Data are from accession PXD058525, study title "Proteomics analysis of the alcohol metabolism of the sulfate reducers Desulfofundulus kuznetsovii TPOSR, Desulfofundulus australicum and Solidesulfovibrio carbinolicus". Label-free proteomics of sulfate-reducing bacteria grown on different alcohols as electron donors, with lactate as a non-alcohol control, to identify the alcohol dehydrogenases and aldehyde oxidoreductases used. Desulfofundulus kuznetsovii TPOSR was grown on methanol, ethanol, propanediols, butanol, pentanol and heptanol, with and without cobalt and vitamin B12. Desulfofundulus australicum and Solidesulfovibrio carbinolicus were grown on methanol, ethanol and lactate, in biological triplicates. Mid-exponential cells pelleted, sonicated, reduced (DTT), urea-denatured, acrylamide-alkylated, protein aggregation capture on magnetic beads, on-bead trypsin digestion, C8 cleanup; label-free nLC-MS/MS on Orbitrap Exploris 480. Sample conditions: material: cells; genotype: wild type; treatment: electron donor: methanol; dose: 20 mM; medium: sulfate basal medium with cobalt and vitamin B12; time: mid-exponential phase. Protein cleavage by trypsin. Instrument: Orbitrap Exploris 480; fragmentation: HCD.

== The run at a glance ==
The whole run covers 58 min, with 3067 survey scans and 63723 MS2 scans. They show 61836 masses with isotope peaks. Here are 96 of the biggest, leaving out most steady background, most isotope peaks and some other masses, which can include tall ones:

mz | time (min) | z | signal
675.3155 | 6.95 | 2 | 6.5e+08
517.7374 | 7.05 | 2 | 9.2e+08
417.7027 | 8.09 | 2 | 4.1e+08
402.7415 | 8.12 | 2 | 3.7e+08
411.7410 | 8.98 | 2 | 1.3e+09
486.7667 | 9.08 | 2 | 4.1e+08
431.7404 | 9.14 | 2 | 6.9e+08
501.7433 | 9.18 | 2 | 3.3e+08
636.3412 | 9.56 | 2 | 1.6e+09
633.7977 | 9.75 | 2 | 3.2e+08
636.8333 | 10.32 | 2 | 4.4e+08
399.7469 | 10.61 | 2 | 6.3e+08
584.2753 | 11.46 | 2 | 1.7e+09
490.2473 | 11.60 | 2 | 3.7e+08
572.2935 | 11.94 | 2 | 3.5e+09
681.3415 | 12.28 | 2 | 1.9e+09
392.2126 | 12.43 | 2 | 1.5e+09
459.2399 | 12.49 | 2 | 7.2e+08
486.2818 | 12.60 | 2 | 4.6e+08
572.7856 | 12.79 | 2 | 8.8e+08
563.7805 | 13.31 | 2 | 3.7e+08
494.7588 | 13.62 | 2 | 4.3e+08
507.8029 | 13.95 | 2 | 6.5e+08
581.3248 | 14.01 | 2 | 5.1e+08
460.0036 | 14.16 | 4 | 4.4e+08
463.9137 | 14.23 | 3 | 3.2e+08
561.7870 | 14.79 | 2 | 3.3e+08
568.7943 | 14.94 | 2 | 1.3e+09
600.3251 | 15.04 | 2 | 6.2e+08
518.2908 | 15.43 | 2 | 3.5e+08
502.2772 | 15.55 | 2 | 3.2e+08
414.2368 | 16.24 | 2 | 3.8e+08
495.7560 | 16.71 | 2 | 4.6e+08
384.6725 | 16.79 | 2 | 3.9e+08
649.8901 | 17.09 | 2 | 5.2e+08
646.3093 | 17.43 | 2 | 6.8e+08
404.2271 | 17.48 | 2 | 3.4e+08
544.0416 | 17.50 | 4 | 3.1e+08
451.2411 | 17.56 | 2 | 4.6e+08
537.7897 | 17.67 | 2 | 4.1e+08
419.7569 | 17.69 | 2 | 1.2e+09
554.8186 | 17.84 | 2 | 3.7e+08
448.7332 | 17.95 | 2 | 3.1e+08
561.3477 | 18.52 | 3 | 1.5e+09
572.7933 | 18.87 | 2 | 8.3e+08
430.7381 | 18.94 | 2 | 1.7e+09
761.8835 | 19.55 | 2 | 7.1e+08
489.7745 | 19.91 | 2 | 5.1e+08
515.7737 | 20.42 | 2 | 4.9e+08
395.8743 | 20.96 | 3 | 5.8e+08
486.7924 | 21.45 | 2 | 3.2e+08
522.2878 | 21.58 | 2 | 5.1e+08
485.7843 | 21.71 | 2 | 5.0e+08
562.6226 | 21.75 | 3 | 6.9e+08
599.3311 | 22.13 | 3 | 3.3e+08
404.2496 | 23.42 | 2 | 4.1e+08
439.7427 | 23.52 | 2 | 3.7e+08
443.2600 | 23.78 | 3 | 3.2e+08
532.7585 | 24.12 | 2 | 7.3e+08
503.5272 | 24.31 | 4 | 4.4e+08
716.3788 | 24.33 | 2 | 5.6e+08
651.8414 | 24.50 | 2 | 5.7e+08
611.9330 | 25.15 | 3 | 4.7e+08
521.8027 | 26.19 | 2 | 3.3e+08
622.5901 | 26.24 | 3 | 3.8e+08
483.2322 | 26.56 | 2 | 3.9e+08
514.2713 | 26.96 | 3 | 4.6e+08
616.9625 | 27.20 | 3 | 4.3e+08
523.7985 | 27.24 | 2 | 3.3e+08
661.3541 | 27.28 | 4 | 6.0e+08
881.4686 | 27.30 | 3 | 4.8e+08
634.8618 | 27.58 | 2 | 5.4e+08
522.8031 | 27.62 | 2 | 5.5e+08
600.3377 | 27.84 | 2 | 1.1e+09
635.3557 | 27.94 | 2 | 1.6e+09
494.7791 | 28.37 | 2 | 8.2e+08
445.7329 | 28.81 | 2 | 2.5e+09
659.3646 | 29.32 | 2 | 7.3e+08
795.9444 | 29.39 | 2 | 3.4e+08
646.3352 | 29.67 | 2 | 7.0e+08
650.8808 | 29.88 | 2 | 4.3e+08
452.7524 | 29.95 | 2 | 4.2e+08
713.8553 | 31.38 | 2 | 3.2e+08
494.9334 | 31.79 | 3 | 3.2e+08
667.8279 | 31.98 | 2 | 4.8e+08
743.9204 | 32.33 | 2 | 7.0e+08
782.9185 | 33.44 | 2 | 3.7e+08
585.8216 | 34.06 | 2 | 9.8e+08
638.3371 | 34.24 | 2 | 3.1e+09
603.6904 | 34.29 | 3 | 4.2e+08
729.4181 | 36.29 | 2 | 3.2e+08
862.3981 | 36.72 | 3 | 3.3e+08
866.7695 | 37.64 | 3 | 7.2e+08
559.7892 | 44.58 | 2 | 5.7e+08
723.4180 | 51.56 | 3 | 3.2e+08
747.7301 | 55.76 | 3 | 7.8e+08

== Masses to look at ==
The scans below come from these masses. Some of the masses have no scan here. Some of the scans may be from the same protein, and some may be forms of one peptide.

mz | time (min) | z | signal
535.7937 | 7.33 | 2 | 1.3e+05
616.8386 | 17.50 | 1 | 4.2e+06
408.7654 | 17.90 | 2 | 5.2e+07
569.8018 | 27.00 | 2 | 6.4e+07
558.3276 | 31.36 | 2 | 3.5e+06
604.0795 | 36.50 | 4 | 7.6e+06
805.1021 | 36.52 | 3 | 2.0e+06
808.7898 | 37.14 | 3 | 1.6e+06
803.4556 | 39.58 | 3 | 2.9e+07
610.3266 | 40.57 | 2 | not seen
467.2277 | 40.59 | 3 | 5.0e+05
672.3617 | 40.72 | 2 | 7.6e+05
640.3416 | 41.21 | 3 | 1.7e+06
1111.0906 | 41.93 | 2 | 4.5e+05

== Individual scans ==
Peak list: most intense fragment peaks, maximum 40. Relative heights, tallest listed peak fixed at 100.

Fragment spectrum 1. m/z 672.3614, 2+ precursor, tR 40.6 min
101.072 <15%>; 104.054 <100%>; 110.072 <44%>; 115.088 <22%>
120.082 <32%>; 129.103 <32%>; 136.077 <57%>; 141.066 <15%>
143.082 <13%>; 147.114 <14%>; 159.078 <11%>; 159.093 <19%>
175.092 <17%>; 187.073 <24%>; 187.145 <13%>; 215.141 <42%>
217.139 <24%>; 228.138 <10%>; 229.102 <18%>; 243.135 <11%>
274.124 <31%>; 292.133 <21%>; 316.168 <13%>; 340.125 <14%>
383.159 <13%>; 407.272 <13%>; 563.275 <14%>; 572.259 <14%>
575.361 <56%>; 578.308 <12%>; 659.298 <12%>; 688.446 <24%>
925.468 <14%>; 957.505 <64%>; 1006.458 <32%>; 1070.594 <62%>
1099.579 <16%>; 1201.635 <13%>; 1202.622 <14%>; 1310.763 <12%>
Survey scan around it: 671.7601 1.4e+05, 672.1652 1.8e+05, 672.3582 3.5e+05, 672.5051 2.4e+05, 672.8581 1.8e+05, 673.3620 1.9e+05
Annotation: 147.11 y_1; 407.27 y_3; 575.36 y_5; 688.45 y_6; 957.51 y_9; 1070.59 y_10; 1201.64 y_11; 143.08 b_2; 274.12 b_3; 129.10 y_1-H2O; 115.09 a_2; 316.17 internal PAF; 383.16 internal LD[Dehydrated]GD; 104.05 imm M; 120.08 imm F
What it could be:
  AAMLD[Dehydrated]GDLPAFLK, tentative, 45%
  AAMLDGD[Dehydrated]LPAFLK, tentative, 45%
The fragments leave the site open.
Protein: Molybdopterin oxidoreductase (C3Y92_08225, A0A4P6HJE4, Solidesulfovibrio carbinolicus)

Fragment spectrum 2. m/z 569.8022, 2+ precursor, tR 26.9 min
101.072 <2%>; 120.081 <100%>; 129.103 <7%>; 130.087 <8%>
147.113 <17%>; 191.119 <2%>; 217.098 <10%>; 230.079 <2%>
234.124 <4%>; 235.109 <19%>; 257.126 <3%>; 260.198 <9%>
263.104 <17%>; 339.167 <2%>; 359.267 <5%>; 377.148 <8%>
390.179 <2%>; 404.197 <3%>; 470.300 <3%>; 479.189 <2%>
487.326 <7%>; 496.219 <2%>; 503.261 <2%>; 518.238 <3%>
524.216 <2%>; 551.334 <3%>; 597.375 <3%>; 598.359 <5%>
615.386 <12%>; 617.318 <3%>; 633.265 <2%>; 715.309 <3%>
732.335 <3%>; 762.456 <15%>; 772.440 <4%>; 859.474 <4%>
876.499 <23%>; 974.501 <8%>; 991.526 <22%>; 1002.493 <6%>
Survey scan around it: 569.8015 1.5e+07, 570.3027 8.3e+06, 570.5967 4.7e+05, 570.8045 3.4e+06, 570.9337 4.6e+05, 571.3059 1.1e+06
Annotation: 147.11 y_1; 260.20 y_2; 359.27 y_3; 487.33 y_4; 615.39 y_5; 762.46 y_6; 876.50 y_7; 991.53 y_8; 263.10 b_2; 377.15 b_3; 524.22 b_4; 129.10 y_1-H2O; 130.09 y_1-NH3; 470.30 y_4-NH3; 598.36 y_5-NH3; 859.47 y_7-NH3; 974.50 y_8-NH3; 235.11 a_2; 496.22 a_4; 230.08 internal DN; 257.13 internal QQ; 390.18 internal NFQ; 404.20 internal FQQ; 503.26 internal FQQV; 518.24 internal NFQQ; 101.07 imm Q; 120.08 imm F
What it could be:
  FDNFQQVIK, firm, 99%
Protein: Molybdopterin oxidoreductase (C3Y92_08225, A0A4P6HJE4, Solidesulfovibrio carbinolicus)

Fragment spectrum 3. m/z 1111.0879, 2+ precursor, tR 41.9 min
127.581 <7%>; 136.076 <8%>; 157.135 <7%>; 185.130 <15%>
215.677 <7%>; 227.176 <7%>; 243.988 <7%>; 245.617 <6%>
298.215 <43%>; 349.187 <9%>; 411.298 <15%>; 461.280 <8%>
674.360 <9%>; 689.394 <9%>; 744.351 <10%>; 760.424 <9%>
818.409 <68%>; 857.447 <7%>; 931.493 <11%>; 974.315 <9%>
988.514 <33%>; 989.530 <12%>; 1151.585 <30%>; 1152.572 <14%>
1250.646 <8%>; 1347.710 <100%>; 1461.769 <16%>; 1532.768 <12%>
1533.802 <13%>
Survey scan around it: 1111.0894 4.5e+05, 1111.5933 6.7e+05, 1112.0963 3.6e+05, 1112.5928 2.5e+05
Annotation: 349.19 y_3; 818.41 y_8; 931.49 y_9; 988.51 y_10; 1151.59 y_11; 1250.65 y_12; 1347.71 y_13; 674.36 y_13²⁺; 1461.77 y_14; 1532.77 y_15; 185.13 b_2; 298.22 b_3; 411.30 b_4; 689.39 b_6; 760.42 b_7; 857.45 b_8-NH3; 157.14 a_2; 227.18 internal LL; 136.08 imm Y
What it could be:
  ALLIYDANPVYGLPEAATMAK, firm, 99%
Protein: Molybdopterin oxidoreductase (C3Y92_08225, A0A4P6HJE4, Solidesulfovibrio carbinolicus)

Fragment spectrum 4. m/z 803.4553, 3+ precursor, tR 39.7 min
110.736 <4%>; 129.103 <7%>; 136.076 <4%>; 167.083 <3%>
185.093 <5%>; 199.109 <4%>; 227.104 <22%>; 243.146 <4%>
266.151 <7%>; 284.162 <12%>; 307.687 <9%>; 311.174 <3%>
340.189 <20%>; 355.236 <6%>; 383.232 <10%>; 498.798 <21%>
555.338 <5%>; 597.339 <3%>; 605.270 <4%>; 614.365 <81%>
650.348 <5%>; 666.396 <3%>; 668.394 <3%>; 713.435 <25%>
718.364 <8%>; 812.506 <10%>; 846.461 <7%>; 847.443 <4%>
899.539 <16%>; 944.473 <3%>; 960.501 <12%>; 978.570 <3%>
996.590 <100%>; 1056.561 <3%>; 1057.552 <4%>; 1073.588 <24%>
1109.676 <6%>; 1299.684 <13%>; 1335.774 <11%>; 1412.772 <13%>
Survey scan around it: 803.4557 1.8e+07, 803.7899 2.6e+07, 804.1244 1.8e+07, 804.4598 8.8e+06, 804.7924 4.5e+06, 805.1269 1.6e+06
Annotation: 614.37 y_6; 307.69 y_6²⁺; 713.44 y_7; 812.51 y_8; 899.54 y_9; 996.59 y_10; 498.80 y_10²⁺; 1109.68 y_11; 555.34 y_11²⁺; 1335.77 y_13; 668.39 y_13²⁺; 666.40 b_7; 960.50 b_9; 1073.59 b_10; 1299.68 b_12; 650.35 b_12²⁺; 1412.77 b_13; 597.34 y_6-NH3; 978.57 y_10-H2O; 1056.56 b_10-NH3; 167.08 internal PS-H2O; 185.09 internal PS; 199.11 internal PE-CO; 227.10 internal PE; 243.15 internal NK; 266.15 internal PSV-H2O; 284.16 internal PSV; 311.17 internal PGGV; 340.19 internal LPE; 383.23 internal PSVV; 136.08 imm Y
What it could be:
  INKPGGVYMLPELPSVVPGALTR, good, 90%
Protein: Molybdopterin oxidoreductase (C3Y92_08225, A0A4P6HJE4, Solidesulfovibrio carbinolicus)

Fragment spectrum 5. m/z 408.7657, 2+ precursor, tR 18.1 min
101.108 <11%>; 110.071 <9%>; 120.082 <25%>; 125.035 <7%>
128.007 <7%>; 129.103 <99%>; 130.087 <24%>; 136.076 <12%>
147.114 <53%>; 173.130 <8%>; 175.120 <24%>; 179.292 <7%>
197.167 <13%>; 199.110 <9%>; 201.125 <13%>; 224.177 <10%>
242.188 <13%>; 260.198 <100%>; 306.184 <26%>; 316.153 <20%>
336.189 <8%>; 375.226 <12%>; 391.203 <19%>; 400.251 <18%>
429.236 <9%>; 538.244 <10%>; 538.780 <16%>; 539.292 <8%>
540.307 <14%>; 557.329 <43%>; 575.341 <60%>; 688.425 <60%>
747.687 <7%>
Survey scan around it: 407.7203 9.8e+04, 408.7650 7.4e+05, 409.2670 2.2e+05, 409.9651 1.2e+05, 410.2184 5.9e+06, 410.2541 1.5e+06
Annotation: 147.11 y_1; 260.20 y_2; 375.23 y_3; 575.34 y_5; 688.43 y_6; 242.19 b_2; 557.33 b_5; 129.10 y_1-H2O; 130.09 y_1-NH3; 224.18 b_2-H2O; 540.31 b_5-NH3; 101.11 a_1; 400.25 prec-NH3²⁺; 173.13 internal LS-CO; 201.13 internal LS; 316.15 internal SID; 429.24 internal LSID
What it could be:
  KLSIDLK, firm, 99%
Protein: Molybdopterin oxidoreductase (C3Y92_08225, A0A4P6HJE4, Solidesulfovibrio carbinolicus)

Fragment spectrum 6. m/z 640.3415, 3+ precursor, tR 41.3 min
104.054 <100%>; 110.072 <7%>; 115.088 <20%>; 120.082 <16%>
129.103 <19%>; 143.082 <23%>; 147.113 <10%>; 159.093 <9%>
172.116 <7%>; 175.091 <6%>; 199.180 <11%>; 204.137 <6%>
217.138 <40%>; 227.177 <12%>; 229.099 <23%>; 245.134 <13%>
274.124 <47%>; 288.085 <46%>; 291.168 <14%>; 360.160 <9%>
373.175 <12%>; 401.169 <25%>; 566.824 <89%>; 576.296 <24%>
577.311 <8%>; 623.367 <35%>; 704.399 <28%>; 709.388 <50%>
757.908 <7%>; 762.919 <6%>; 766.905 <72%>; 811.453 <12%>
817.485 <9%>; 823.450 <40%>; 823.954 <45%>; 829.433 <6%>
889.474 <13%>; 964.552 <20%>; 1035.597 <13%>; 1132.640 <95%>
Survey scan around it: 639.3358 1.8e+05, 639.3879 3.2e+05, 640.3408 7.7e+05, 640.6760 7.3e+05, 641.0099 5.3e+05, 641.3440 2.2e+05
Annotation: 147.11 y_1; 204.14 y_2; 291.17 y_3; 576.30 y_6; 704.40 y_7; 817.49 y_8; 964.55 y_9; 1035.60 y_10; 1132.64 y_11; 566.82 y_11²⁺; 623.37 y_12²⁺; 709.39 y_14²⁺; 766.91 y_15²⁺; 823.45 y_16²⁺; 143.08 b_2; 274.12 b_3; 129.10 y_1-H2O; 757.91 y_15-H2O²⁺; 115.09 a_2; 217.14 internal ML-CO; 245.13 internal ML; 288.09 internal DGD; 360.16 internal MLD; 373.18 internal GVES; 401.17 internal LDGD; 104.05 imm M; 120.08 imm F; 823.95 y_16²⁺ isotope
What it could be:
  AAMLDGDLPAFLKGVESGK, firm, 99%
Protein: Molybdopterin oxidoreductase (C3Y92_08225, A0A4P6HJE4, Solidesulfovibrio carbinolicus)

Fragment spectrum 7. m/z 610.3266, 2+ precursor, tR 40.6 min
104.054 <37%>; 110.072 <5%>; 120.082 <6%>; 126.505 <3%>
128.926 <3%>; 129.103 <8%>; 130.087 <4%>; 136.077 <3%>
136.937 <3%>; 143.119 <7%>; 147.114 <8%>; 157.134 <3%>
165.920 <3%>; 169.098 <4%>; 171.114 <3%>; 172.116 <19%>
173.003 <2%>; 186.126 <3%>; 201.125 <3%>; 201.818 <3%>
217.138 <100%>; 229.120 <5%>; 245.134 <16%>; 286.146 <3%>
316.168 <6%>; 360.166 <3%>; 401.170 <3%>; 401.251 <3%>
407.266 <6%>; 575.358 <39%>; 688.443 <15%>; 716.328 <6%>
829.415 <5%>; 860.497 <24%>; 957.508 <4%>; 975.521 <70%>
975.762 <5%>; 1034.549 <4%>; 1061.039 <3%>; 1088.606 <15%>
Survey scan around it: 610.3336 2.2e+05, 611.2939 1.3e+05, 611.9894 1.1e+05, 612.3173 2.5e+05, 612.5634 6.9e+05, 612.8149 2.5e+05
Annotation: 147.11 y_1; 407.27 y_3; 575.36 y_5; 688.44 y_6; 860.50 y_8; 975.52 y_9; 1088.61 y_10; 245.13 b_2; 129.10 y_1-H2O; 130.09 y_1-NH3; 957.51 y_9-H2O; 217.14 a_2; 169.10 internal PA; 201.13 internal LD-CO; 229.12 internal LD; 316.17 internal PAF; 401.17 internal LDGD; 104.05 imm M; 120.08 imm F
What it could be:
  MLDGDLPAFLK, firm, 99%
Protein: Molybdopterin oxidoreductase (C3Y92_08225, A0A4P6HJE4, Solidesulfovibrio carbinolicus)

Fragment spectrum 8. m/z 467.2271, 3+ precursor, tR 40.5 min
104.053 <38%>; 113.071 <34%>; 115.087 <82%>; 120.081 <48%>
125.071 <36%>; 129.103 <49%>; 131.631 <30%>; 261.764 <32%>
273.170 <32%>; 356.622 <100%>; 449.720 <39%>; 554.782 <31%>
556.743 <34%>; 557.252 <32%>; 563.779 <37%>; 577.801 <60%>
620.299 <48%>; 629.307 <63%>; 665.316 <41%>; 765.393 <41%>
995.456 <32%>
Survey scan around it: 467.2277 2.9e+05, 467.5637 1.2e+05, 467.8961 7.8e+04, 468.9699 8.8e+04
Annotation: 449.72 y_8²⁺; 563.78 y_10²⁺; 629.31 y_11²⁺; 129.10 y_1-H2O; 995.46 y_9-H2O; 554.78 y_10-H2O²⁺; 620.30 y_11-H2O²⁺; 125.07 b_2-H2O; 115.09 a_2; 104.05 imm M; 120.08 imm F
What it could be:
  AAMLDGDLPAFLK + a calcium ion in place of two protons (+37.947 Da) (site open), speculative, 30%
Protein: Molybdopterin oxidoreductase (C3Y92_08225, A0A4P6HJE4, Solidesulfovibrio carbinolicus), if the peptide is right

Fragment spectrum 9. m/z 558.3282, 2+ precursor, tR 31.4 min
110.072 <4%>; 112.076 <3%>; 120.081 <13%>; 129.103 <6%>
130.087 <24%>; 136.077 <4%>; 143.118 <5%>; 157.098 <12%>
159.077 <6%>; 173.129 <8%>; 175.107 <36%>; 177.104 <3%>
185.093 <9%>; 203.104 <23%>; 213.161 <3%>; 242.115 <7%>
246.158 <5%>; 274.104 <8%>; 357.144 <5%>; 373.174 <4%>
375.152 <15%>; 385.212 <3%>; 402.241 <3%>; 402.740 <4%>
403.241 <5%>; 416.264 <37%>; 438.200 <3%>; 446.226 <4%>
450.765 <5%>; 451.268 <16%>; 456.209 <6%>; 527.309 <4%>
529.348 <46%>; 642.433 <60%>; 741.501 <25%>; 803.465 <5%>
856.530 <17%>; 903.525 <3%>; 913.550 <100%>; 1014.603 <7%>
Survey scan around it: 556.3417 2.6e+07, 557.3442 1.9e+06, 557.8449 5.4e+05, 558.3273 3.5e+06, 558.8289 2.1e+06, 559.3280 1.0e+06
Annotation: 246.16 y_2; 416.26 y_4; 529.35 y_5; 642.43 y_6; 741.50 y_7; 856.53 y_8; 913.55 y_9; 1014.60 y_10; 203.10 b_2; 375.15 b_4; 185.09 b_2-H2O; 242.12 b_3-H2O; 357.14 b_4-H2O; 456.21 b_5-H2O; 175.11 a_2; 159.08 internal TG; 213.16 internal VL; 274.10 internal TGD; 373.17 internal TGDV; 385.21 internal GDVL
What it could be:
  TTGDVLLGLAR, firm, 99%
Protein: Molybdopterin oxidoreductase (C3Y92_08225, A0A4P6HJE4, Solidesulfovibrio carbinolicus)

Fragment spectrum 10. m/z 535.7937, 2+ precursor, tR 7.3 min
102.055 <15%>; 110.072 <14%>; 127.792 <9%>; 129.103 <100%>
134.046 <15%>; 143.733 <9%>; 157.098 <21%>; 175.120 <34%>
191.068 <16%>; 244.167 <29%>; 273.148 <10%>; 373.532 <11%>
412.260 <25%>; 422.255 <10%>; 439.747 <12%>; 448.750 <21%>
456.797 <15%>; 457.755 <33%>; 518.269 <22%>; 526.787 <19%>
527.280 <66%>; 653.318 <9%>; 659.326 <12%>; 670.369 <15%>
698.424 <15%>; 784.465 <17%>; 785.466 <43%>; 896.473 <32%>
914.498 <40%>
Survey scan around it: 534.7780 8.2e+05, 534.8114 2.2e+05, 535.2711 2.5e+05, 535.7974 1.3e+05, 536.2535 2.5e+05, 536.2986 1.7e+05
Annotation: 244.17 y_2; 412.26 y_4; 698.42 y_7; 785.47 y_8; 914.50 y_9; 457.76 y_9²⁺; 157.10 b_2; 448.75 y_9-H2O²⁺; 129.10 a_2; 526.79 prec-H2O²⁺; 527.28 prec-NH3²⁺; 102.06 imm E
What it could be:
  GVESGKTPAPK, fair, 65%
Protein: Molybdopterin oxidoreductase (C3Y92_08225, A0A4P6HJE4, Solidesulfovibrio carbinolicus), if the peptide is right

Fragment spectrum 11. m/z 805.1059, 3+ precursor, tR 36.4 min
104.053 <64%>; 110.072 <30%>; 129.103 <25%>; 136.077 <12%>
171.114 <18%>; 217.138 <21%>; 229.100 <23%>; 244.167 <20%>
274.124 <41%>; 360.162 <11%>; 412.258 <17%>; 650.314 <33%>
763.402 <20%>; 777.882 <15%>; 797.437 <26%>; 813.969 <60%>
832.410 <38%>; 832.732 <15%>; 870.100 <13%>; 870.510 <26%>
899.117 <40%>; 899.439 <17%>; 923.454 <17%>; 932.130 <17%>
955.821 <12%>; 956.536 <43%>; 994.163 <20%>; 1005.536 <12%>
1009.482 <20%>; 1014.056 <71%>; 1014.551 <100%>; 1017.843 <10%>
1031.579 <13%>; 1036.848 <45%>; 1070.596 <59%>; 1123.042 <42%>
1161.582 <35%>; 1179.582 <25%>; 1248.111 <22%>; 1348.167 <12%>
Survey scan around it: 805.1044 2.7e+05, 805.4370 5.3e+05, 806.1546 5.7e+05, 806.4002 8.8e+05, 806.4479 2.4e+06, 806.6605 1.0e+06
Relative to scan 6, this peptide measures about 494.29 Da heavier. Shared peaks include that scan's b_3. Moved by the same mass, divided by the ion's charge: that scan's y_6 to 1070.60 (y_11 here), y_11²⁺ to 813.97 (y_16²⁺ here), y_12²⁺ to 870.51 (y_17²⁺ here), y_14²⁺ to 956.54 (y_19²⁺ here), y_15²⁺ to 1014.06 (y_20²⁺ here).
Annotation: 244.17 y_2; 412.26 y_4; 1070.60 y_11; 813.97 y_16²⁺; 870.51 y_17²⁺; 956.54 y_19²⁺; 1014.06 y_20²⁺; 274.12 b_3; 129.10 y_1-H2O; 1005.54 y_20-NH3²⁺; 360.16 internal MLD; 104.05 imm M; 1014.55 y_20²⁺ isotope
What it could be:
  AAMLDGDLPAFLKGVESGKTPAPK, good, 90%
Protein: Molybdopterin oxidoreductase (C3Y92_08225, A0A4P6HJE4, Solidesulfovibrio carbinolicus)

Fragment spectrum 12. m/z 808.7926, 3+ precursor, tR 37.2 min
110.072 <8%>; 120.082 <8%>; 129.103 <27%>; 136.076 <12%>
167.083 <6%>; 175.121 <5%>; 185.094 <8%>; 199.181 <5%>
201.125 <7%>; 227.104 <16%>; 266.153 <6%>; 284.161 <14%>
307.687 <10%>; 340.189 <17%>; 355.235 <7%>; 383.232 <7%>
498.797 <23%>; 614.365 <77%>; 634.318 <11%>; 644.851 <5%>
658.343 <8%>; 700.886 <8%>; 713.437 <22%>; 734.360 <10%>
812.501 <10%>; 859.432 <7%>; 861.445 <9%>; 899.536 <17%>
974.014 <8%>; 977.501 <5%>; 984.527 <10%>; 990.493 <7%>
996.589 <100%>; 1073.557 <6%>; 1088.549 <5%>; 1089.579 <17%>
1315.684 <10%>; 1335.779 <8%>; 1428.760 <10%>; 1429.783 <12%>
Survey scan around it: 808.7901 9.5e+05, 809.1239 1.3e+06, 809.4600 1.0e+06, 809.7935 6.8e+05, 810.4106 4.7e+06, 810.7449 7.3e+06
Compared with scan 4, the neutral mass is about 16.01 Da heavier. The peaks in common include scan 4's y_6, y_6²⁺, y_7, y_8, y_9, y_10, y_10²⁺ and y_13. Shifted by that mass, divided by the ion's charge: scan 4's b_10 to 1089.58, b_12 to 1315.68, b_12²⁺ to 658.34, b_13 to 1428.76.
Annotation: 175.12 y_1; 614.37 y_6; 307.69 y_6²⁺; 713.44 y_7; 812.50 y_8; 899.54 y_9; 996.59 y_10; 498.80 y_10²⁺; 1335.78 y_13; 284.16 b_6²⁺; 1089.58 b_10; 1315.68 b_12; 658.34 b_12²⁺; 1428.76 b_13; 974.01 b_19-H2O²⁺; 167.08 internal PS-H2O; 185.09 internal PS; 227.10 internal PE; 340.19 internal LPE; 383.23 internal PSVV; 136.08 imm Y
What it could be:
  INKPGGVYM[Oxidation]LPELPSVVPGALTR, good, 90%
Protein: Molybdopterin oxidoreductase (C3Y92_08225, A0A4P6HJE4, Solidesulfovibrio carbinolicus)

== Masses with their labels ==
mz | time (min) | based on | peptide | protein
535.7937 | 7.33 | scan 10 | GVESGKTPAPK (uncertain) | Molybdopterin oxidoreductase (A0A4P6HJE4), if the peptide is right
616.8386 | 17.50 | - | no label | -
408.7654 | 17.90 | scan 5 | KLSIDLK | Molybdopterin oxidoreductase (A0A4P6HJE4)
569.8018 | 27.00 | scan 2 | FDNFQQVIK | Molybdopterin oxidoreductase (A0A4P6HJE4)
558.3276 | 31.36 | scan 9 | TTGDVLLGLAR | Molybdopterin oxidoreductase (A0A4P6HJE4)
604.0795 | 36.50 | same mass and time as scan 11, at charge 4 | AAMLDGDLPAFLKGVESGKTPAPK | Molybdopterin oxidoreductase (A0A4P6HJE4)
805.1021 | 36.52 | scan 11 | AAMLDGDLPAFLKGVESGKTPAPK | Molybdopterin oxidoreductase (A0A4P6HJE4)
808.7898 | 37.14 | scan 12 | INKPGGVYM[Oxidation]LPELPSVVPGALTR | Molybdopterin oxidoreductase (A0A4P6HJE4)
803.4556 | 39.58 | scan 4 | INKPGGVYMLPELPSVVPGALTR | Molybdopterin oxidoreductase (A0A4P6HJE4)
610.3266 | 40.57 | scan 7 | MLDGDLPAFLK | Molybdopterin oxidoreductase (A0A4P6HJE4)
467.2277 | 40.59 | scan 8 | AAMLDGDLPAFLK and a calcium ion in place of two protons (+37.947 Da), position not fixed by the fragments (only a guess) | Molybdopterin oxidoreductase (A0A4P6HJE4), if the peptide is right
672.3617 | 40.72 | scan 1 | AAMLD[Dehydrated]GDLPAFLK (site uncertain) | Molybdopterin oxidoreductase (A0A4P6HJE4)
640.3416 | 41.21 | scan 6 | AAMLDGDLPAFLKGVESGK | Molybdopterin oxidoreductase (A0A4P6HJE4)
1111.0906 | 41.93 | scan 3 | ALLIYDANPVYGLPEAATMAK | Molybdopterin oxidoreductase (A0A4P6HJE4)

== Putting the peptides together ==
- Scans 1, 2, 3, 4, 5, 6, 7, 9, 11 and 12: 9 peptides of Molybdopterin oxidoreductase (C3Y92_08225, A0A4P6HJE4, Solidesulfovibrio carbinolicus). These scans cover residues 355-422 and 486-512 of its 716 residues. Scans 8 and 10 may belong here too.